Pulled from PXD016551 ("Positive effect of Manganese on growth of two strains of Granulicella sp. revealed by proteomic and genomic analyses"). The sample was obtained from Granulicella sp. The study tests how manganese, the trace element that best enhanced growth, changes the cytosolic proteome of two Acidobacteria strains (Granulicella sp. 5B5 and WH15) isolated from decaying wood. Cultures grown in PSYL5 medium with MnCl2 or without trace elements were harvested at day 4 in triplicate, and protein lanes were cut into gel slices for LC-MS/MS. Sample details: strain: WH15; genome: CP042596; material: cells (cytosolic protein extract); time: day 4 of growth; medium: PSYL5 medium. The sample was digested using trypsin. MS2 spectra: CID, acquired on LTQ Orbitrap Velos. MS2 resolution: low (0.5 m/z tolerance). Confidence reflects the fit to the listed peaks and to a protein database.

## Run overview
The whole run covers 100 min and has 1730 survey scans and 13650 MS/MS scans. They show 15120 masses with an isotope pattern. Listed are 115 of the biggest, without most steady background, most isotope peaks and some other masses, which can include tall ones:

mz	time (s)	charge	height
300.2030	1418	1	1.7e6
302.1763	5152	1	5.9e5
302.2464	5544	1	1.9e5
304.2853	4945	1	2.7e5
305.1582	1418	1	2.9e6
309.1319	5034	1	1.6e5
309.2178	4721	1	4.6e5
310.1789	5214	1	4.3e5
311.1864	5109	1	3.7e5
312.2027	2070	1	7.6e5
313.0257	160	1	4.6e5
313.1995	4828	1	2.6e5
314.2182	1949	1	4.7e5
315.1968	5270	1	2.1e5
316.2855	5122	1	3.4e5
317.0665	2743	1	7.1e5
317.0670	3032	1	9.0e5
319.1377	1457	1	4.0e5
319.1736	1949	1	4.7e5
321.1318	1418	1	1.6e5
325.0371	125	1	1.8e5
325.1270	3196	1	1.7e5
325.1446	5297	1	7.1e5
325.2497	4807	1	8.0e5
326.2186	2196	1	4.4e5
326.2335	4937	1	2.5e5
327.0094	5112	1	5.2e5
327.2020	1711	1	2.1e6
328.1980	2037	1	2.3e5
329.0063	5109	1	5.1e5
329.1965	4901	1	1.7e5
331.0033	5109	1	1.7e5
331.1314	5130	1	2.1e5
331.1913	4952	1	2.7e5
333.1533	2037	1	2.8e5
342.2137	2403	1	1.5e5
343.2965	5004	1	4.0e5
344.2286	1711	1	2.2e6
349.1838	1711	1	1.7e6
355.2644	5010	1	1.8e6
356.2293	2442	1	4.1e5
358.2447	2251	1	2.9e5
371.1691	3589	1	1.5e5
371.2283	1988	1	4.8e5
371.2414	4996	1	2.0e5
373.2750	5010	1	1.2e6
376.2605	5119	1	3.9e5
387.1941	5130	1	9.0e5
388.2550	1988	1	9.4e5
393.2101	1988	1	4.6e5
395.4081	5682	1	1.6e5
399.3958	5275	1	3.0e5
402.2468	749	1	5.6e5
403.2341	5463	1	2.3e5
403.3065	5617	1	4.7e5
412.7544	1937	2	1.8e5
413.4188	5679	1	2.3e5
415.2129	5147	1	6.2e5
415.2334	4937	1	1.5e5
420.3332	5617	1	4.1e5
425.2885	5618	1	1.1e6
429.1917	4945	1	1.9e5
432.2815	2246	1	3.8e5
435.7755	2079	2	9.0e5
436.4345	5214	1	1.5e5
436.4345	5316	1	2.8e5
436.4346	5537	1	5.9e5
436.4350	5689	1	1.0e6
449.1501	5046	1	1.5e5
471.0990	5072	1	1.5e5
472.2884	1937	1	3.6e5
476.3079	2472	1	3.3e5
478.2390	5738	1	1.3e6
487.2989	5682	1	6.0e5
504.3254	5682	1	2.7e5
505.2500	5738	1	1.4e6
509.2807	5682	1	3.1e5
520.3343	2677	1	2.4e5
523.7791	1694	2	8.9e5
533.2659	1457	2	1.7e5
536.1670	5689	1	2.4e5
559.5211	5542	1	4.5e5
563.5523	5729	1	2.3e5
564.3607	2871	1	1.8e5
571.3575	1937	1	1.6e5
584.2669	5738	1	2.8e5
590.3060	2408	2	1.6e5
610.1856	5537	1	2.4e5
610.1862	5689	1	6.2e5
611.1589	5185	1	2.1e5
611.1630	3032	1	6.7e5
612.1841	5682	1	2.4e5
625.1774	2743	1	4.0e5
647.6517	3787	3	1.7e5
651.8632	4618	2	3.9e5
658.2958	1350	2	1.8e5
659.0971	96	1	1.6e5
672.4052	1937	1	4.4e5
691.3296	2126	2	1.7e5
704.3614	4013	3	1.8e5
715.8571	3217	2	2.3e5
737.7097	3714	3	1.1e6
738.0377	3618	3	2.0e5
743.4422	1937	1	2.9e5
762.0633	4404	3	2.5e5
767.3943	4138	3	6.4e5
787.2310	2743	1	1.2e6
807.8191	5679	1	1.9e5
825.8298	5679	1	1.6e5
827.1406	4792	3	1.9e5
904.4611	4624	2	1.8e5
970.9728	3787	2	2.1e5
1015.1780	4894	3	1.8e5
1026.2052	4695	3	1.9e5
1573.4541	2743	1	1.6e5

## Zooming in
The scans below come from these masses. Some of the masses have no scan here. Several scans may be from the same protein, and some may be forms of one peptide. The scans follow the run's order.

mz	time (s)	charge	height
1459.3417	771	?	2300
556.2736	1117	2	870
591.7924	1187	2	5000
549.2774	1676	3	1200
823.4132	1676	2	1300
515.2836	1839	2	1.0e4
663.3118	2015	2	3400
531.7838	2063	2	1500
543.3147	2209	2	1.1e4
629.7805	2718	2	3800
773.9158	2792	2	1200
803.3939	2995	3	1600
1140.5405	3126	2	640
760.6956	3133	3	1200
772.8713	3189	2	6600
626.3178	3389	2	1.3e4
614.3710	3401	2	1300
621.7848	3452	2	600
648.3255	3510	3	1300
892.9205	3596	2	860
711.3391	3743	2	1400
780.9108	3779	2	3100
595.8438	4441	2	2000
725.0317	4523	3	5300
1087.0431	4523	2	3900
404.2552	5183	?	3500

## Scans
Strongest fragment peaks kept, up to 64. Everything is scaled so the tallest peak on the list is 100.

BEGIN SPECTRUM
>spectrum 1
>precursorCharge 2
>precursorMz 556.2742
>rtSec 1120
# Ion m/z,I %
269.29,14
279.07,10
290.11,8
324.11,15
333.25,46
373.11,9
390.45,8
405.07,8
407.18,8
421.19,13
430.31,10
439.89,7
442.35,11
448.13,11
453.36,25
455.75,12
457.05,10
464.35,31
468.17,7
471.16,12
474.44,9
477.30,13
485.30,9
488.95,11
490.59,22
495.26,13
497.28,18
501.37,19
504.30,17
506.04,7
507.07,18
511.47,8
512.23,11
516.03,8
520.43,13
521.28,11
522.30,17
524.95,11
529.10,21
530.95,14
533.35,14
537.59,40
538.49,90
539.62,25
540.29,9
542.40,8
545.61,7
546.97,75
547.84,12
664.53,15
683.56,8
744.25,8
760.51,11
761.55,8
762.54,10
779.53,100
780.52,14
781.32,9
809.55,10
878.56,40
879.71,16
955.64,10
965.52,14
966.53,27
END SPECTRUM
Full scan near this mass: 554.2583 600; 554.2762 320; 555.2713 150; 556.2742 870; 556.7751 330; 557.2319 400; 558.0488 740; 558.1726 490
Assigned peaks: 333.25: y3+ +VSK; 955.64: y9+; 430.31: b4+; 501.37: b5+ +A; 779.53: b7+ +YD; 390.45: b7++; 878.56: b8+ +V; 439.89: b8++; 965.52: b9+ +S; 664.53: b6+ or y6-H2O+; 546.97: prec-H2O++; 780.52: b7+ isotope; 879.71: b8+ isotope
Peptide call: RGSEAYDVSK
Posterior probability: 0.98
Runners-up: none

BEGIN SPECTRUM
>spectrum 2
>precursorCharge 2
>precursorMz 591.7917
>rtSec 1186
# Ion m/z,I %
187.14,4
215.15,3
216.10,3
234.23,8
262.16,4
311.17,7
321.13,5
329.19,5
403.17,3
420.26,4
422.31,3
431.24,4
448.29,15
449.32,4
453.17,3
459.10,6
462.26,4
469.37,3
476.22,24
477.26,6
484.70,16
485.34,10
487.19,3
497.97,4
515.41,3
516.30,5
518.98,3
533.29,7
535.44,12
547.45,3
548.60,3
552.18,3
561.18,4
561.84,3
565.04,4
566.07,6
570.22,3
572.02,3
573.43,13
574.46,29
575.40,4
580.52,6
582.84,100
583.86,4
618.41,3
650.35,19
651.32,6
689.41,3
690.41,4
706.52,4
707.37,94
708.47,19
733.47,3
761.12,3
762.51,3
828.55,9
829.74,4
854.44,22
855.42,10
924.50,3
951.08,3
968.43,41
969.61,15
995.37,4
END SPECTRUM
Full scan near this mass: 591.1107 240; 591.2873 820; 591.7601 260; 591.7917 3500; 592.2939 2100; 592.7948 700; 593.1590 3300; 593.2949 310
Assigned peaks: 234.23: y2+ +SK; 321.13: y3+ +S; 422.31: y4+ +T; 650.35: y7+ +GGN; 707.37: y8+ +G; 854.44: y9+ +F; 968.43: y10+ +N; 484.70: y10++; 535.44: y11++ +T; 215.15: b2+ +IT; 329.19: b3+ +N; 476.22: b4+ +F; 533.29: b5+ +G; 689.41: y8-H2O+; 690.41: y8-NH3+; 311.17: b3-H2O+; 516.30: b5-NH3+; 573.43: b6-NH3+; 187.14: a2+; 448.29: a4+; 582.84: prec-H2O++; 477.26: b4+ isotope; 651.32: y7+ isotope; 708.47: y8+ isotope; 855.42: y9+ isotope; 969.61: y10+ isotope
Peptide call: ITNFGGGNTSSK
Posterior probability: 0.99
Runners-up: none

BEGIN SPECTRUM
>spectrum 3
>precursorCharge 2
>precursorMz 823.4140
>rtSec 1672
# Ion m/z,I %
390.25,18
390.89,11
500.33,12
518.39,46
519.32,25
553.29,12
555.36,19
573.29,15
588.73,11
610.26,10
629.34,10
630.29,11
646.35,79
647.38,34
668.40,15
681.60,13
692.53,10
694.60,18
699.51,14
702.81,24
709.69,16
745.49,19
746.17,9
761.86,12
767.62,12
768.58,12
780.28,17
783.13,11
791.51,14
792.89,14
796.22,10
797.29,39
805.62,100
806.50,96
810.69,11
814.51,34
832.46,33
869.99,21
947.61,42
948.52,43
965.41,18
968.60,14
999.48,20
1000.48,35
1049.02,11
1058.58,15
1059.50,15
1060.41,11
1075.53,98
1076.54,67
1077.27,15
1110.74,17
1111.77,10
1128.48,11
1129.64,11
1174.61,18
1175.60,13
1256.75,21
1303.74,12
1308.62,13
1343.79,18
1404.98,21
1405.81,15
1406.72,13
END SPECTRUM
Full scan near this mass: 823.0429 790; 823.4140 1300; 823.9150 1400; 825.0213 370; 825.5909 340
Assigned peaks: 390.25: y3+ +SQR; 518.39: y4+ +Q; 646.35: y5+ +Q; 745.49: y6+ +V; 832.46: y7+ +S; 947.61: y8+ +D; 1075.53: y9+ +Q; 1174.61: y10+ +V; 1303.74: y11+ +E; 1404.98: y12+ +T; 699.51: b6+; 1000.48: b9+ +DSV; 1128.48: b10+ +Q; 1256.75: b11+ +Q; 1343.79: b12+ +S; 500.33: y4-H2O+; 629.34: y5-NH3+; 1058.58: y9-NH3+; 553.29: b5-H2O+; 681.60: b6-H2O+; 1110.74: b10-H2O+; 647.38: y5+ isotope; 1076.54: y9+ isotope; 1111.77: b10-H2O+ isotope; 1175.60: y10+ isotope; 1405.81: y12+ isotope
Peptide call: IQTEVQDSVQQSQR
Posterior probability: 0.99
Runners-up: none

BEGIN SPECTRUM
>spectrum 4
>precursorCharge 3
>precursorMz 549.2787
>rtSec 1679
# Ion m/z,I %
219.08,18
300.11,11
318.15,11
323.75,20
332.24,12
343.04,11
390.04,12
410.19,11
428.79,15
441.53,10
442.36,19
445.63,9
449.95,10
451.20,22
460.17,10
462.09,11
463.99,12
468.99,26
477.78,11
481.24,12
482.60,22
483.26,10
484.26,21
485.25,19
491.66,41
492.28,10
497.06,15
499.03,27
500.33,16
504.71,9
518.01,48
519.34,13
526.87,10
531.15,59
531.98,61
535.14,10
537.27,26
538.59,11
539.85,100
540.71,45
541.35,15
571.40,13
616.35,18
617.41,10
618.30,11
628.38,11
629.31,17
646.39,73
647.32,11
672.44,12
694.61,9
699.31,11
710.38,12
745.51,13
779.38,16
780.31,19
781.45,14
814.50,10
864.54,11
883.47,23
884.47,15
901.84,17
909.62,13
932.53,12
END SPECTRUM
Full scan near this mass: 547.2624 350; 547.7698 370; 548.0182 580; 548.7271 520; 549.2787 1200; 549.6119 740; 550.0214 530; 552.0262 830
Same neutral mass as scan 3, in a different charge state and at about the same time. The peaks in common include that scan's b6+, y4+, y5+ and y6+.
Assigned peaks: 518.01: y4+; 646.39: y5+ +Q; 745.51: y6+ +V; 538.59: y9++ +QDS; 571.40: b5+; 699.31: b6+ +Q; 814.50: b7+ +D; 451.20: b8++ +S; 672.44: b12++; 647.32: y5+ isotope
Peptide call: IQTEVQDSVQQSQR
Posterior probability: 0.99
Runners-up: none

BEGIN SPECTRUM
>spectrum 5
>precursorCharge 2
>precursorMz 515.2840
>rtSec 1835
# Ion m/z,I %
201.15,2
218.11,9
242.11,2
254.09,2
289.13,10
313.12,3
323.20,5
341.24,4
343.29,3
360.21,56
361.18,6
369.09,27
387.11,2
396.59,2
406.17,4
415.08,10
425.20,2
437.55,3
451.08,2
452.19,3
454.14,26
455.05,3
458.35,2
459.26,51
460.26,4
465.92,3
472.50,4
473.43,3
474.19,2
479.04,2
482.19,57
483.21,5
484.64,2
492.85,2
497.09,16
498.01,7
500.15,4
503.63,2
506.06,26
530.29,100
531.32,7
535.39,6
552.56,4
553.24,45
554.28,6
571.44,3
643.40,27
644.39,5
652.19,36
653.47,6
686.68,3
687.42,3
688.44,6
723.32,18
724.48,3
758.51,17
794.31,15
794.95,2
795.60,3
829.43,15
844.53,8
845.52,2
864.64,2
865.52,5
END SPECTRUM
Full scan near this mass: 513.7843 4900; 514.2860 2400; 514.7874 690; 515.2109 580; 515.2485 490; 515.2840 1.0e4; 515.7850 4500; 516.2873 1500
Assigned peaks: 218.11: y2+ +AK; 289.13: y3+ +A; 360.21: y4+ +A; 459.26: y5+ +V; 530.29: y6+ +A; 643.40: y7+ +L; 758.51: y8+ +D; 829.43: y9+ +A; 415.08: y9++; 387.11: b4+; 500.15: b5+ +L; 254.09: b3-H2O+; 369.09: b4-H2O+; 482.19: b5-H2O+; 553.24: b6-H2O+; 723.32: b8-H2O+; 794.31: b9-H2O+; 506.06: prec-H2O++; 361.18: y4+ isotope; 460.26: y5+ isotope; 483.21: b5-H2O+ isotope; 531.32: y6+ isotope; 554.28: b6-H2O+ isotope; 644.39: y7+ isotope; 724.48: b8-H2O+ isotope
Peptide call: EAADLAVAAAK
Posterior probability: 0.99
Runners-up: none

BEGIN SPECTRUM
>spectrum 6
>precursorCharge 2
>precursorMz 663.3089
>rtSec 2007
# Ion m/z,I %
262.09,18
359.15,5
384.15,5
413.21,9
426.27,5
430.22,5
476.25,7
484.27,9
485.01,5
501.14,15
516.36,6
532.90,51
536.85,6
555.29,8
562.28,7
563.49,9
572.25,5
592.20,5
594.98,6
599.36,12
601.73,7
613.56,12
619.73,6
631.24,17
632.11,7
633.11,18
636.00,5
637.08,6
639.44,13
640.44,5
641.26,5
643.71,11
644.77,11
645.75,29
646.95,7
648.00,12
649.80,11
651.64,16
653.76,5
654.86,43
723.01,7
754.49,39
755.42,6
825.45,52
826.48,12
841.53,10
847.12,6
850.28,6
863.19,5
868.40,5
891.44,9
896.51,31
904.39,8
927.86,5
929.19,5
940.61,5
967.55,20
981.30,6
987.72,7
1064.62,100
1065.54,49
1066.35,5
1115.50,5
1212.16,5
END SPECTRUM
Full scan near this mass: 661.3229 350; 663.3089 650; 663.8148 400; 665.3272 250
Assigned peaks: 476.25: y4+; 639.44: y5+ +Y; 754.49: y6+ +D; 825.45: y7+ +A; 896.51: y8+ +A; 967.55: y9+ +A; 1064.62: y10+ +P; 532.90: y10++; 262.09: b2+ +M[Oxidation]N; 359.15: b3+ +P; 430.22: b4+ +A; 501.14: b5+ +A; 572.25: b6+ +A; 850.28: b8+ +DY; 413.21: b4-NH3+; 484.27: b5-NH3+; 555.29: b6-NH3+; 640.44: y5+ isotope; 755.42: y6+ isotope; 826.48: y7+ isotope; 1065.54: y10+ isotope
Peptide call: M[Oxidation]NPAAADYSLTR
Posterior probability: 0.90
Runners-up: none

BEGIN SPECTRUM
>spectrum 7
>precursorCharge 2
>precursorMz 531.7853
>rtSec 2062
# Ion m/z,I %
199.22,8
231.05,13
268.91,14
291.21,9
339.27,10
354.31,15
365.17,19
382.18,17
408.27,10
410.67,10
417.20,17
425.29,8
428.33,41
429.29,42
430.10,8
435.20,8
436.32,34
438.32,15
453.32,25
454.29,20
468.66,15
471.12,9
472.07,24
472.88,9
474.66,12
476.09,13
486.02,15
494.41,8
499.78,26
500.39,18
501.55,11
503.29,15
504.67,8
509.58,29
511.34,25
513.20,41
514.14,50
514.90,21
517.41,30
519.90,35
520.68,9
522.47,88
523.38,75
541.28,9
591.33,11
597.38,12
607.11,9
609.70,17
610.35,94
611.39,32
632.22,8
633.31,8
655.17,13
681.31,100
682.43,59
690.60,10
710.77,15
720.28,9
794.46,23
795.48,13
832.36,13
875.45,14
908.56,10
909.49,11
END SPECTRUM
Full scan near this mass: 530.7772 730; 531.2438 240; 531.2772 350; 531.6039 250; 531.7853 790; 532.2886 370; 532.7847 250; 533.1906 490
Assigned peaks: 291.21: y3+ +GSK; 454.29: y4+ +Y; 610.35: y6+ +GV; 681.31: y7+ +A; 794.46: y8+ +L; 908.56: y9+ +N; 503.29: y10++ +P; 382.18: b4+; 453.32: b5+ +A; 494.41: y10-H2O++; 365.17: b4-NH3+; 435.20: b5-H2O+; 591.33: b7-H2O+; 354.31: a4+; 522.47: prec-H2O++; 611.39: y6+ isotope; 795.48: y8+ isotope
Peptide call: GPNLAGVYGSK
Posterior probability: 0.95
Runners-up: none

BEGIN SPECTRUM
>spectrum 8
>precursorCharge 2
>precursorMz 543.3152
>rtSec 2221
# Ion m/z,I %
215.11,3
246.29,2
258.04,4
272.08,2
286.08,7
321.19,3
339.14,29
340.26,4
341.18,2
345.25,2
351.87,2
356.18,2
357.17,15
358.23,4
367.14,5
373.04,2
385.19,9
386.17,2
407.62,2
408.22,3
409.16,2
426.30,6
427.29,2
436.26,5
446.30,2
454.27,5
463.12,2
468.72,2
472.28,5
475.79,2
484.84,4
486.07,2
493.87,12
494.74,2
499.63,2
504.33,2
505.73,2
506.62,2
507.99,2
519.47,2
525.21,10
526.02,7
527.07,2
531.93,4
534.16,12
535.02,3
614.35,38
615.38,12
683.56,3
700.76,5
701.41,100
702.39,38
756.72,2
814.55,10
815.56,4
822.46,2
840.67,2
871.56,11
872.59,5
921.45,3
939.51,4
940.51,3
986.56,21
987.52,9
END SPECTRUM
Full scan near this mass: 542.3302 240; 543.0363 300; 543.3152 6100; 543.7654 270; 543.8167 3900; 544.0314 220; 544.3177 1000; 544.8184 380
Assigned peaks: 345.25: y3+ +VVK; 446.30: y4+ +T; 614.35: y6+ +PA; 701.41: y7+ +S; 814.55: y8+ +I; 871.56: y9+ +G; 436.26: y9++; 986.56: y10+ +N[Deamidated]; 493.87: y10++; 215.11: b2+ +VN[Deamidated]; 272.08: b3+ +G; 385.19: b4+ +I; 472.28: b5+ +S; 939.51: b10+; 367.14: b4-H2O+; 454.27: b5-H2O+; 822.46: b9-H2O+; 921.45: b10-H2O+; 357.17: a4+; 534.16: prec-H2O++; 386.17: b4+ isotope; 615.38: y6+ isotope; 702.39: y7+ isotope; 815.56: y8+ isotope; 872.59: y9+ isotope; 940.51: b10+ isotope; 987.52: y10+ isotope
Peptide call: VN[Deamidated]GISPATVVK
Posterior probability: 0.99
Runners-up: none

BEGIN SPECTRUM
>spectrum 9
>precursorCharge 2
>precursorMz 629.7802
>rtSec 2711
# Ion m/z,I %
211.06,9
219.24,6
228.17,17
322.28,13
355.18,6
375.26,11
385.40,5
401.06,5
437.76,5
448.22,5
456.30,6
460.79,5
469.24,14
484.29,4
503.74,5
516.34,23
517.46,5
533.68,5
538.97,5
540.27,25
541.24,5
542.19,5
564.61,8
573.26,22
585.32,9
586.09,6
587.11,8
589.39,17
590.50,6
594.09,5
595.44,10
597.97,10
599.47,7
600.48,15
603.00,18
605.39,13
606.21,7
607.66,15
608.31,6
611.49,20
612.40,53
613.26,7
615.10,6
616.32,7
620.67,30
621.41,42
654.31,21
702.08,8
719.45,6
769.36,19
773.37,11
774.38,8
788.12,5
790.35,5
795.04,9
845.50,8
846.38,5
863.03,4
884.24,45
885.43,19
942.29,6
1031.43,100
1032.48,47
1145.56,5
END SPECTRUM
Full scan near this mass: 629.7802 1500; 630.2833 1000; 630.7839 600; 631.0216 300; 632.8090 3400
Assigned peaks: 322.28: y2+ +FR; 469.24: y3+ +M[Oxidation]; 540.27: y4+ +A; 654.31: y5+ +N; 769.36: y6+ +D; 385.40: y6++; 884.24: y7+ +D; 1031.43: y8+ +F; 516.34: y8++; 1145.56: y9+ +N; 573.26: y9++; 228.17: b2+ +IN; 375.26: b3+ +F; 605.39: b5+ +DD; 719.45: b6+ +N; 790.35: b7+ +A; 211.06: b2-NH3+; 773.37: b7-NH3+; 620.67: prec-H2O++; 541.24: y4+ isotope; 885.43: y7+ isotope; 1032.48: y8+ isotope
Peptide call: INFDDNAM[Oxidation]FR
Posterior probability: 0.99
Runners-up: none

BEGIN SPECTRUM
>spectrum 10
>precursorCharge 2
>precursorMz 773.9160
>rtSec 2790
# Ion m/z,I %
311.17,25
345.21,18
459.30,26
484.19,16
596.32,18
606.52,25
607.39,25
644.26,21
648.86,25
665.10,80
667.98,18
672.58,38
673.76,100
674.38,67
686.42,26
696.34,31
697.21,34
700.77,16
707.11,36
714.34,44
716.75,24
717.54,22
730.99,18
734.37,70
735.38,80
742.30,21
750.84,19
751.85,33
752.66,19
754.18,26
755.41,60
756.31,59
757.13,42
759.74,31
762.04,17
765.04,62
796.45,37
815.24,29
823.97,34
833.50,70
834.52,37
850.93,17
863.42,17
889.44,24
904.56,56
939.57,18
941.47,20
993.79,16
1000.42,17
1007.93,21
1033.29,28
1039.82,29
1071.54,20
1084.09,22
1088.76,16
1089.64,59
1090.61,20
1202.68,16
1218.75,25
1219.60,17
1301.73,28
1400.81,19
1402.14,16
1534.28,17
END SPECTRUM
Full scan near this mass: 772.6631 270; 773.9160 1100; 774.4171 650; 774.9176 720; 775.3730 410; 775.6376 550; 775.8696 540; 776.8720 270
Assigned peaks: 345.21: y3+ +VVK; 459.30: y4+ +N; 606.52: y5+ +F; 734.37: y6+ +Q; 833.50: y7+ +V; 904.56: y8+ +A; 1089.64: y10+ +GQ; 1218.75: y11+ +E; 673.76: y12++ +Q; 714.34: b7+; 941.47: b9+ +VQ; 1202.68: b11+ +FN; 1301.73: b12+ +V; 1400.81: b13+ +V; 311.17: b3-H2O+; 696.34: b7-H2O+; 1071.54: b10-NH3+; 765.04: prec-H2O++; 834.52: y7+ isotope; 1090.61: y10+ isotope; 1219.60: y11+ isotope
Peptide call: SLQEGQAVQFNVVK
Posterior probability: 0.99
Runners-up: none

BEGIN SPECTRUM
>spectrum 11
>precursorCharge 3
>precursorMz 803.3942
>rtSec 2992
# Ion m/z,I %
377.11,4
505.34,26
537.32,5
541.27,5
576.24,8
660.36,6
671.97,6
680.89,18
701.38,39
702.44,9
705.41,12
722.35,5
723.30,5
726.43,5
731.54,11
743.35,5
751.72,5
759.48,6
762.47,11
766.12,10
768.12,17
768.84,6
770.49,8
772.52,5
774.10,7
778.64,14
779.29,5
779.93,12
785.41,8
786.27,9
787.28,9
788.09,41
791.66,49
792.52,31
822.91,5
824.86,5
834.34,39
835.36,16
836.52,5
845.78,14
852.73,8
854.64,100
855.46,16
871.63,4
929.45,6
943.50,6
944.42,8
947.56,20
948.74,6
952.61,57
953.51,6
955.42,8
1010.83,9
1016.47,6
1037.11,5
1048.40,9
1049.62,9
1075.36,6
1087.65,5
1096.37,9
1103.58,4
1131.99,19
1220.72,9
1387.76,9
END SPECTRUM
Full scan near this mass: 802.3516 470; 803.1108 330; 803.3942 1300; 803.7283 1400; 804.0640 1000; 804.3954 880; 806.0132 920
Assigned peaks: 576.24: y6+; 705.41: y7+ +Q[Deamidated]; 834.34: y8+ +E; 947.56: y9+ +L; 1048.40: y10+ +T; 1220.72: y12+ +AT; 854.64: y17++; 701.38: b6+; 680.89: b13++; 731.54: b14++ +T; 788.09: b15++ +L; 852.73: b16++ +E; 1096.37: b21++; 929.45: y9-H2O+; 671.97: b13-H2O++; 722.35: b14-H2O++; 770.49: a7+; 505.34: y5+ or b4+; 952.61: y19++ or b18++; 702.44: b6+ isotope; 835.36: y8+ isotope; 948.74: y9+ isotope
Peptide call: KYNVPVPGGEM[Oxidation]ATTLEQ[Deamidated]ADTAAK
Posterior probability: 0.95
Runners-up: none

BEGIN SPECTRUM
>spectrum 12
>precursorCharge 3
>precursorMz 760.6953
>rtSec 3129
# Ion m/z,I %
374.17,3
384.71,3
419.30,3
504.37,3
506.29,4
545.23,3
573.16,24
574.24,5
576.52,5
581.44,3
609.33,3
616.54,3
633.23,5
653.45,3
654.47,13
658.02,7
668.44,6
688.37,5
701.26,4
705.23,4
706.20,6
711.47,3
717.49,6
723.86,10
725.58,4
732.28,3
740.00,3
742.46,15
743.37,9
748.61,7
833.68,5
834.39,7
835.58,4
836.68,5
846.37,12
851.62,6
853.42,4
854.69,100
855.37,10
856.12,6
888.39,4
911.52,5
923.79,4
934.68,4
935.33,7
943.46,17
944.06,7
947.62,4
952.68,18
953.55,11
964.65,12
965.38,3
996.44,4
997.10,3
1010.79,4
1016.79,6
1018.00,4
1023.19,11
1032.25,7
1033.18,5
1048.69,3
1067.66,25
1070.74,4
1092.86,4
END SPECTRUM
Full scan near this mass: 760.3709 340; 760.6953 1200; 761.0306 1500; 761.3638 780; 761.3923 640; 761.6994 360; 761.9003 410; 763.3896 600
Relative to scan 11, the neutral mass is about 128.10 Da lighter. Recurring here: scan 11's y7+, y8+ and y17++. Shifted by that mass, divided by the ion's charge: that scan's b6+ to 573.16 (b5+ here), b15++ to 723.86 (b14++ here).
Assigned peaks: 705.23: y7+; 834.39: y8+ +E; 854.69: y17++; 952.68: y19++ +PV; 573.16: b5+; 723.86: b14++; 1067.66: b21++; 943.46: y19-H2O++; 1023.19: b20-H2O++; 574.24: b5+ isotope; 835.58: y8+ isotope
Peptide call: YNVPVPGGEM[Oxidation]ATTLEQ[Deamidated]ADTAAK
Posterior probability: 0.75
Runners-up: YNVPVP[Oxidation]GGEMATTLEQ[Deamidated]ADTAAK 0.10
Localization is not certain.

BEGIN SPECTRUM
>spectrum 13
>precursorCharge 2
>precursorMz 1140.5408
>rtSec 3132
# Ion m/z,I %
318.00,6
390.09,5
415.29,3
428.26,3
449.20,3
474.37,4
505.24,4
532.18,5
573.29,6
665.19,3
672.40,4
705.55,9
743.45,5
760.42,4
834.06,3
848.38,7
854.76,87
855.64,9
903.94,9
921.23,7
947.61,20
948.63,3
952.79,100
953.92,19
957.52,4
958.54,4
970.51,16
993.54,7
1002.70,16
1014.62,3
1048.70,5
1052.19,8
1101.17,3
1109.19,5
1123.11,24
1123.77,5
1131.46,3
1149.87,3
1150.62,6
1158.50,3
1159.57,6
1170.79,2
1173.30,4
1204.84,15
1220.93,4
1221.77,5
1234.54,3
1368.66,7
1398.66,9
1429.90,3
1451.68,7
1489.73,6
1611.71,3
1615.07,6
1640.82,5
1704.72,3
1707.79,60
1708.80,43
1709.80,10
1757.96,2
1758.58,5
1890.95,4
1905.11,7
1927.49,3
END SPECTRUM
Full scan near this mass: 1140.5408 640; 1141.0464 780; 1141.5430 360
Compared with scan 11, this peptide measures about 128.09 Da lighter. Shared peaks include that scan's y7+, y9+, y10+ and y17++. Shifted by that mass: that scan's b6+ to 573.29 (b5+ here).
Assigned peaks: 505.24: y5+; 705.55: y7+ +Q[Deamidated]A; 947.61: y9+ +LE; 1048.70: y10+ +T; 1707.79: y17+; 854.76: y17++; 903.94: y18++ +V; 952.79: y19++ +P; 474.37: b4+; 573.29: b5+ +V; 1704.72: b16+; 1890.95: b18+ +AD; 1429.90: b14-NH3+; 1757.96: b17-H2O+; 948.63: y9+ isotope; 1708.80: y17+ isotope
Peptide call: YNVPVPGGEM[Oxidation]ATTLEQ[Deamidated]ADTAAK
Posterior probability: 0.95
Runners-up: none

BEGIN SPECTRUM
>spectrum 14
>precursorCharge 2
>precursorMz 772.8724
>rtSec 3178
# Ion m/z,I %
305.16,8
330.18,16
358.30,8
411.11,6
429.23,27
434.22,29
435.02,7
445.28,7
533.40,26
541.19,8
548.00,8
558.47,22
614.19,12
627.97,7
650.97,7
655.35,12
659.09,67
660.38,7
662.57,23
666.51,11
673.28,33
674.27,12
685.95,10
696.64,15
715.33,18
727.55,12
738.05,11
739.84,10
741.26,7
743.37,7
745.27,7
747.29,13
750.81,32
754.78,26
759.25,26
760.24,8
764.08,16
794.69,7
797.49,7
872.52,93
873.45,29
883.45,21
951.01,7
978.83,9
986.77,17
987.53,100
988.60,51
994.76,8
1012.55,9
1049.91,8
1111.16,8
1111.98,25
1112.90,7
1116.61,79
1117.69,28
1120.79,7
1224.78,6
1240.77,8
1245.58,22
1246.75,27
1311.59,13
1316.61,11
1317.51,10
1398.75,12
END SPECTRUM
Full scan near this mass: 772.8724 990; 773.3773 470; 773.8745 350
Assigned peaks: 305.16: y3+ +ASK; 434.22: y4+ +E; 533.40: y5+ +V; 872.52: y8+ +PLE; 987.53: y9+ +D; 1116.61: y10+ +E; 1245.58: y11+ +E; 1316.61: y12+ +A; 659.09: y12++; 715.33: y13++ +L; 429.23: b4+; 673.28: b6+ +ED; 883.45: b8+ +PL; 1012.55: b9+ +E; 1240.77: b11+ +VE; 1311.59: b12+ +A; 1398.75: b13+ +S; 411.11: b4-H2O+; 655.35: b6-H2O+; 764.08: prec-H2O++; 435.02: y4+ isotope; 674.27: b6+ isotope; 873.45: y8+ isotope; 988.60: y9+ isotope; 1117.69: y10+ isotope; 1317.51: y12+ isotope
Peptide call: DLAEEDPLEVEASK
Posterior probability: 0.99
Runners-up: none

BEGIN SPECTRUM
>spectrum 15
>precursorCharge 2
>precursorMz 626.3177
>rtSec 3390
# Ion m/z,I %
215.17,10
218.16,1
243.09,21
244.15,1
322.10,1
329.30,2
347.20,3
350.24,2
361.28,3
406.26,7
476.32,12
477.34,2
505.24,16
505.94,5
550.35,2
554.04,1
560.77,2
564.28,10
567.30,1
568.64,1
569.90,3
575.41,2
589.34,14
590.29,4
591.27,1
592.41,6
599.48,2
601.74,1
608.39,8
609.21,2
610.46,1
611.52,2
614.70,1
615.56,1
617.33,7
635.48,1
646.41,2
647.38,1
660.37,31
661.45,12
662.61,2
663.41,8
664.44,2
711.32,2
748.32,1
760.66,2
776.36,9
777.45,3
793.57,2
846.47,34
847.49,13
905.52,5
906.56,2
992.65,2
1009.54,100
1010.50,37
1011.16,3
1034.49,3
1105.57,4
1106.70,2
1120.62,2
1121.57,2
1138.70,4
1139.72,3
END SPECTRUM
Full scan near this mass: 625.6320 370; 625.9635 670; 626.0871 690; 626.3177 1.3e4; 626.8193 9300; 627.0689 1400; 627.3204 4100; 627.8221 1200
Assigned peaks: 218.16: y2+ +AK; 347.20: y3+ +E; 476.32: y4+ +E; 589.34: y5+ +L; 660.37: y6+ +A; 846.47: y7+ +W; 1009.54: y8+ +Y; 505.24: y8++; 1138.70: y9+ +E; 569.90: y9++; 243.09: b2+ +IE; 406.26: b3+ +Y; 592.41: b4+ +W; 663.41: b5+ +A; 776.36: b6+ +L; 905.52: b7+ +E; 1034.49: b8+ +E; 1105.57: b9+ +A; 215.17: a2+; 564.28: a4+; 617.33: prec-H2O++; 477.34: y4+ isotope; 590.29: y5+ isotope; 661.45: y6+ isotope; 664.44: b5+ isotope; 777.45: b6+ isotope; 847.49: y7+ isotope; 906.56: b7+ isotope; 1010.50: y8+ isotope; 1106.70: b9+ isotope; 1139.72: y9+ isotope
Peptide call: IEYWALEEAK
Posterior probability: 0.99
Runners-up: none

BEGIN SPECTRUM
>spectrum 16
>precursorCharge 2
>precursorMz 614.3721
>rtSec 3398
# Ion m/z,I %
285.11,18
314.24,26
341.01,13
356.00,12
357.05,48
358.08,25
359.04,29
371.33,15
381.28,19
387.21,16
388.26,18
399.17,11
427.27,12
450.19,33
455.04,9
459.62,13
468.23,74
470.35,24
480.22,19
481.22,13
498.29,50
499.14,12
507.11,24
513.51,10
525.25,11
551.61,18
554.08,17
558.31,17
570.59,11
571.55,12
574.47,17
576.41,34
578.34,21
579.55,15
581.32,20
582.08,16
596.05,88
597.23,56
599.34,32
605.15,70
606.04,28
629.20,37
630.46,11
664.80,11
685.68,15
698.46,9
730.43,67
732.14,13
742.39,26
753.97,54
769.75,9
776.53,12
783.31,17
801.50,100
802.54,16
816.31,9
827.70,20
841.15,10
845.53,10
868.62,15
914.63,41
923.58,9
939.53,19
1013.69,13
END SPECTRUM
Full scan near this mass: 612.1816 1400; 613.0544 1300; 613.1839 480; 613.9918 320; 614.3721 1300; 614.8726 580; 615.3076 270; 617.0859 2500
Assigned peaks: 558.31: y6+; 629.20: y7+ +A; 730.43: y8+ +T; 801.50: y9+ +A; 914.63: y10+ +L; 1013.69: y11+ +V; 314.24: b3+ +VDV; 427.27: b4+ +L; 498.29: b5+ +A; 599.34: b6+ +T; 868.62: b9+ +AVV; 939.53: b10+ +A; 480.22: b5-H2O+; 581.32: b6-H2O+; 399.17: a4+; 470.35: a5+; 605.15: prec-H2O++; 499.14: b5+ isotope; 802.54: y9+ isotope
Peptide call: VDVLATAVVAAAK
Posterior probability: 0.99
Runners-up: none

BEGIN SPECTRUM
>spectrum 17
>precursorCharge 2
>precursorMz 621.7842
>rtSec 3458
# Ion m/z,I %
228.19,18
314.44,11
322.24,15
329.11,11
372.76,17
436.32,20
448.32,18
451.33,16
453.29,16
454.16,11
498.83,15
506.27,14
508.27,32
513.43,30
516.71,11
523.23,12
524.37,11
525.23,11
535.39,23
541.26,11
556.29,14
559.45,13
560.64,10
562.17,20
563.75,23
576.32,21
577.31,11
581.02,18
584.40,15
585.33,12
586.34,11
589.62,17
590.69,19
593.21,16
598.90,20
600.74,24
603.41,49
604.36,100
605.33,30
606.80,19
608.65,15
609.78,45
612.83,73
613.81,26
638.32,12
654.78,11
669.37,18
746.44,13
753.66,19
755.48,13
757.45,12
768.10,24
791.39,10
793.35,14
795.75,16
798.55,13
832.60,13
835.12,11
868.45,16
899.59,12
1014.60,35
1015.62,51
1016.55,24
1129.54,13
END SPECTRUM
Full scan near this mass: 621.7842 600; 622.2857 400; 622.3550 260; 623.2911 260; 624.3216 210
Against scan 9, this peptide measures about 15.99 Da lighter. The peaks in common include scan 9's b2+ and y2+. Moved by the same mass, divided by the ion's charge: that scan's y3+ to 453.29, y5+ to 638.32, y7+ to 868.45, y8+ to 1015.62, y8++ to 508.27.
Assigned peaks: 322.24: y2+ +FR; 453.29: y3+ +M; 638.32: y5+ +NA; 868.45: y7+ +DD; 1015.62: y8+ +F; 508.27: y8++; 1129.54: y9+ +N; 228.19: b2+ +IN; 436.32: y3-NH3+; 506.27: y4-H2O+; 612.83: prec-H2O++; 1016.55: y8+ isotope
Peptide call: INFDDNAMFR
Posterior probability: 0.99
Runners-up: none

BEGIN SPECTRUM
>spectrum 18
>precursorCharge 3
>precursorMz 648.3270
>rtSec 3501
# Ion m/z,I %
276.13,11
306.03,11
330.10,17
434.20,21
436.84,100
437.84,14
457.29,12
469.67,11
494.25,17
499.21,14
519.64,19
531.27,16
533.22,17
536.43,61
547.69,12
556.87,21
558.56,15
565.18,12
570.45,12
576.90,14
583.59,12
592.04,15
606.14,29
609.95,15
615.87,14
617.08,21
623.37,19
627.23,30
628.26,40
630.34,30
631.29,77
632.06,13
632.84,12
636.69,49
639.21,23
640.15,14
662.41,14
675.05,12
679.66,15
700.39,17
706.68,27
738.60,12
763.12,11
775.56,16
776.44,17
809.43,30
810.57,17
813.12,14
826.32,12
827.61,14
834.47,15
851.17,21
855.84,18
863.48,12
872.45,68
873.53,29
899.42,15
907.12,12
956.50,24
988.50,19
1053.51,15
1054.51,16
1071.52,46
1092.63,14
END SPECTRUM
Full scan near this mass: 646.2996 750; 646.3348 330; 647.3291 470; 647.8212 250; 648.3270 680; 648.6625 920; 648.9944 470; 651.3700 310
Against scan 14, this peptide measures about 398.23 Da heavier. Recurring here: scan 14's y4+, y5+ and y8+. Moved by the same mass: scan 14's b6+ to 1071.52 (b9+ here).
Assigned peaks: 434.20: y4+; 533.22: y5+ +V; 662.41: y6+ +E; 872.45: y8+ +PL; 436.84: y8++; 494.25: y9++ +D; 623.37: y11++ +EE; 851.17: y15++; 956.50: b8+; 1071.52: b9+ +D; 536.43: b9++; 809.43: b7-H2O+; 1053.51: b9-H2O+; 810.57: b7-H2O+ isotope; 873.53: y8+ isotope
Peptide call: ELRDLAEEDPLEVEASK
Posterior probability: 0.99
Runners-up: none

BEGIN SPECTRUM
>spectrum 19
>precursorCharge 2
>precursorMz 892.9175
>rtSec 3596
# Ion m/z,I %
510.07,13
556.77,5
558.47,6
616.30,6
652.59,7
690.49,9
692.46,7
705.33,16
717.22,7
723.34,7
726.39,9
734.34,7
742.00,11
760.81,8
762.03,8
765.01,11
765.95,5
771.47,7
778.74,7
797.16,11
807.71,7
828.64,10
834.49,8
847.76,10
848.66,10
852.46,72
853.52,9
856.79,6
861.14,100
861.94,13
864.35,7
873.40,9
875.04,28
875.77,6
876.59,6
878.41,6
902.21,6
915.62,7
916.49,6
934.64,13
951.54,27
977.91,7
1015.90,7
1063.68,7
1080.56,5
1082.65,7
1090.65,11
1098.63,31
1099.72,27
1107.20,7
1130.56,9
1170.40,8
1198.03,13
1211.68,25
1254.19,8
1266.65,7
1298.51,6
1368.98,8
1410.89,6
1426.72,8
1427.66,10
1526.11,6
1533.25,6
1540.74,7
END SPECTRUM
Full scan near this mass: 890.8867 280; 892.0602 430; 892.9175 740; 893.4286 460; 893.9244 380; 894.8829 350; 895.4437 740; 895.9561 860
Assigned peaks: 705.33: y6+; 852.46: y7+ +F; 951.54: y8+ +V; 1098.63: y9+ +F; 1211.68: y10+ +L; 1426.72: y12+ +QS; 1540.74: y13+ +N; 834.49: b7+; 915.62: b8-H2O+; 1063.68: b9-NH3+; 853.52: y7+ isotope
Peptide call: M[Oxidation]PNQSLFVFTEGNER
Posterior probability: 0.99
Runners-up: none

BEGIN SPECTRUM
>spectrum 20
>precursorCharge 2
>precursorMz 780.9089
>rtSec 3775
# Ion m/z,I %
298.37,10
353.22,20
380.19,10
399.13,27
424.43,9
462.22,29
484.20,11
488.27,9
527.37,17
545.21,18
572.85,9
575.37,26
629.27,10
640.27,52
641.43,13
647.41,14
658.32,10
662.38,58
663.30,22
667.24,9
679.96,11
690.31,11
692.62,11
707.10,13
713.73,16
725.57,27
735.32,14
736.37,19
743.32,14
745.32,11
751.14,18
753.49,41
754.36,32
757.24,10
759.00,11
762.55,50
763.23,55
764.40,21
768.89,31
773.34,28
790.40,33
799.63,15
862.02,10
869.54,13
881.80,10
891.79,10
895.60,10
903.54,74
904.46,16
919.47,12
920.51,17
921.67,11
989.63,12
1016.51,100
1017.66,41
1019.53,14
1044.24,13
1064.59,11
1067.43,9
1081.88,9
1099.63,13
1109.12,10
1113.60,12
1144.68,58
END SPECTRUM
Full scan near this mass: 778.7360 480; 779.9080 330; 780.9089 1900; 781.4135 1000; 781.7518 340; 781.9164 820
Assigned peaks: nothing assigned
Peptide call: unknown

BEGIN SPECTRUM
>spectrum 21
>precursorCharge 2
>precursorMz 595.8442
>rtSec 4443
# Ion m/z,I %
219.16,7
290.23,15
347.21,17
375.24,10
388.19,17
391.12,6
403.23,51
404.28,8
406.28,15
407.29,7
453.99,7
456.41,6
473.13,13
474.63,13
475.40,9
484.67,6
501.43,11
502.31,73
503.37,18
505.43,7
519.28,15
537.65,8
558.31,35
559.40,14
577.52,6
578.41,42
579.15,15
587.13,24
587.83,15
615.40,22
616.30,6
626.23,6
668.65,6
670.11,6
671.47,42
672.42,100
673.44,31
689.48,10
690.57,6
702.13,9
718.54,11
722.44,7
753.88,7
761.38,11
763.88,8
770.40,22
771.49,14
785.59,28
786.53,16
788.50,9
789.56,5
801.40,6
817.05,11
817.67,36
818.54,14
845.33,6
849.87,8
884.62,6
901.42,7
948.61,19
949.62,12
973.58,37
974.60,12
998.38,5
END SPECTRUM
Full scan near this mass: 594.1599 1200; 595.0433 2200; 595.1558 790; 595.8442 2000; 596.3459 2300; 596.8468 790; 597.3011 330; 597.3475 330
Assigned peaks: 290.23: y2+ +DR; 403.23: y3+ +L; 502.31: y4+ +V; 615.40: y5+ +L; 672.42: y6+ +G; 785.59: y7+ +L; 948.61: y8+ +Y; 406.28: b3+ +ELY; 519.28: b4+ +L; 689.48: b6+ +GL; 788.50: b7+ +V; 901.42: b8+ +L; 388.19: b3-H2O+; 558.31: b5-H2O+; 671.47: b6-H2O+; 770.40: b7-H2O+; 587.13: prec-H2O++; 404.28: y3+ isotope; 503.37: y4+ isotope; 559.40: b5-H2O+ isotope; 616.30: y5+ isotope; 673.44: y6+ isotope; 771.49: b7-H2O+ isotope; 786.53: y7+ isotope; 789.56: b7+ isotope; 949.62: y8+ isotope
Peptide call: ELYLGLVLDR
Posterior probability: 0.50
Runners-up: ELYLGIVLDR 0.50
Mass alone cannot separate the I and L versions.

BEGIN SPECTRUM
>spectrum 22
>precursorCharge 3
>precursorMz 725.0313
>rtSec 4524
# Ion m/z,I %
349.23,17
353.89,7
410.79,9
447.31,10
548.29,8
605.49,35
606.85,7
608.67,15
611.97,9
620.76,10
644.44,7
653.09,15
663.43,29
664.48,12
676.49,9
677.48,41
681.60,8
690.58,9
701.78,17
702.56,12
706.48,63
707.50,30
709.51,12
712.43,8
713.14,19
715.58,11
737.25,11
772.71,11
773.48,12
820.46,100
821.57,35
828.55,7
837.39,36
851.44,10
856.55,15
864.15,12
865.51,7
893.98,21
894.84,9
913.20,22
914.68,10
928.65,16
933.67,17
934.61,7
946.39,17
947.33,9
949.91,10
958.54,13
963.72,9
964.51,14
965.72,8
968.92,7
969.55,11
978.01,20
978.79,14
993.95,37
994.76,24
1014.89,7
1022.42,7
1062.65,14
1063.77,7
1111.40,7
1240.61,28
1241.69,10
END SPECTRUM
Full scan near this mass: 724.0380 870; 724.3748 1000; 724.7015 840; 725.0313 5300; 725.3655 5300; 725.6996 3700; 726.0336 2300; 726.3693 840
Assigned peaks: nothing assigned
Peptide call: unassigned

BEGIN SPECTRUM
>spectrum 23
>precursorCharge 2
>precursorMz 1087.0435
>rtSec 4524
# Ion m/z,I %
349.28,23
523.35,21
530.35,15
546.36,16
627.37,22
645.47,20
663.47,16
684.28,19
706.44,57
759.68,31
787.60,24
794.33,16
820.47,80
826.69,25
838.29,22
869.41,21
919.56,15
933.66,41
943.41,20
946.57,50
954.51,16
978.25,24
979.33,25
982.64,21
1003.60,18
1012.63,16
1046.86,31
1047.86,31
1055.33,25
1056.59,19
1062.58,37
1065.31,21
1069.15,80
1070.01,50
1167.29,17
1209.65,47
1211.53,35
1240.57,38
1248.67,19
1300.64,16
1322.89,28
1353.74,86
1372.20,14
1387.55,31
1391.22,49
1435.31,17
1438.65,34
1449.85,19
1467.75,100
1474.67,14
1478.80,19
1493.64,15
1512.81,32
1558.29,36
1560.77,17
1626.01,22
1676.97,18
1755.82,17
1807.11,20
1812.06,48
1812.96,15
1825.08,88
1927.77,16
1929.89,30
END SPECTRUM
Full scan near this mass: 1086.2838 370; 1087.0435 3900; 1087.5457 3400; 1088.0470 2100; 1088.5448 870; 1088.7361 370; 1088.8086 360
Assigned peaks: nothing assigned
Peptide call: no confident match

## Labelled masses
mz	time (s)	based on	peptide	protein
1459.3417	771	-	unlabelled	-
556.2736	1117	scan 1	RGSEAYDVSK	Rhamnose utilization protein RhaD (Predicted bifunctional aldolase and dehydrogenase)/NAD(P)-dependent dehydrogenase (Short-subunit alcohol dehydrogenase family) (A0A7W8E6H7)
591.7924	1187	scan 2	ITNFGGGNTSSK	Rhamnose utilization protein RhaD (Predicted bifunctional aldolase and dehydrogenase)/NAD(P)-dependent dehydrogenase (Short-subunit alcohol dehydrogenase family) (A0A7W8E6H7)
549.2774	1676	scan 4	IQTEVQDSVQQSQR	lon
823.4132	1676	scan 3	IQTEVQDSVQQSQR	lon
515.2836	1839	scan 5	EAADLAVAAAK	sucC
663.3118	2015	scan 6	M[Oxidation]NPAAADYSLTR	lon
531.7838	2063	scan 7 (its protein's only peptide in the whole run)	GPNLAGVYGSK	Cytochrome c oxidase subunit 2 (A0A7W8E488) (rests on one peptide)
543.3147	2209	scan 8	VN[Deamidated]GISPATVVK	Rhamnose utilization protein RhaD (Predicted bifunctional aldolase and dehydrogenase)/NAD(P)-dependent dehydrogenase (Short-subunit alcohol dehydrogenase family) (A0A7W8E6H7)
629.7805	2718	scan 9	INFDDNAM[Oxidation]FR	sucC
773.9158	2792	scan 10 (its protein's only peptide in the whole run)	SLQEGQAVQFNVVK	CspA family cold shock protein (A0A7W7ZB50) (rests on one peptide)
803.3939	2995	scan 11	KYNVPVPGGEM[Oxidation]ATTLEQ[Deamidated]ADTAAK	a variant or close relative of sucC
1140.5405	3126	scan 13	YNVPVPGGEM[Oxidation]ATTLEQ[Deamidated]ADTAAK	a variant or close relative of sucC
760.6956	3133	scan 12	YNVPVPGGEM[Oxidation]ATTLEQ[Deamidated]ADTAAK (site uncertain)	a variant or close relative of sucC
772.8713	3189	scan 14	DLAEEDPLEVEASK	sucC
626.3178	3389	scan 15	IEYWALEEAK	Rhamnose utilization protein RhaD (Predicted bifunctional aldolase and dehydrogenase)/NAD(P)-dependent dehydrogenase (Short-subunit alcohol dehydrogenase family) (A0A7W8E6H7)
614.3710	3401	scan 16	VDVLATAVVAAAK	sucC
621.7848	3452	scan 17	INFDDNAMFR	sucC
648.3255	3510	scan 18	ELRDLAEEDPLEVEASK	sucC
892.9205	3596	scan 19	M[Oxidation]PNQSLFVFTEGNER	lon
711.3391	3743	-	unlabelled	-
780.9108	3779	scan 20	unlabelled	-
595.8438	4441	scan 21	ELYLGLVLDR (I or L uncertain)	sucC
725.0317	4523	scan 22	unlabelled	-
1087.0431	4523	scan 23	unlabelled	-
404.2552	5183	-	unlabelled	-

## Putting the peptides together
- Scans 1, 2, 8 and 15: 4 peptides of Rhamnose utilization protein RhaD (Predicted bifunctional aldolase and dehydrogenase)/NAD(P)-dependent dehydrogenase (Short-subunit alcohol dehydrogenase family) (HDF16_003978, A0A7W8E6H7, Granulicella aggregans). These scans cover residues 42-53, 444-453, 612-621 and 641-651 of its 736 residues.
- Scans 3, 4, 6 and 19: 3 peptides of Lon protease (lon, A0A4V1L5U8, Granulicella sibirica). These scans cover residues 96-110, 228-241 and 296-307 of its 811 residues.
- Scans 5, 9, 11, 12, 13, 14, 16, 17, 18 and 21: 8 peptides of Succinate--CoA ligase [ADP-forming] subunit beta (sucC, A0A7W8E4U5, Granulicella aggregans) or of its close relatives.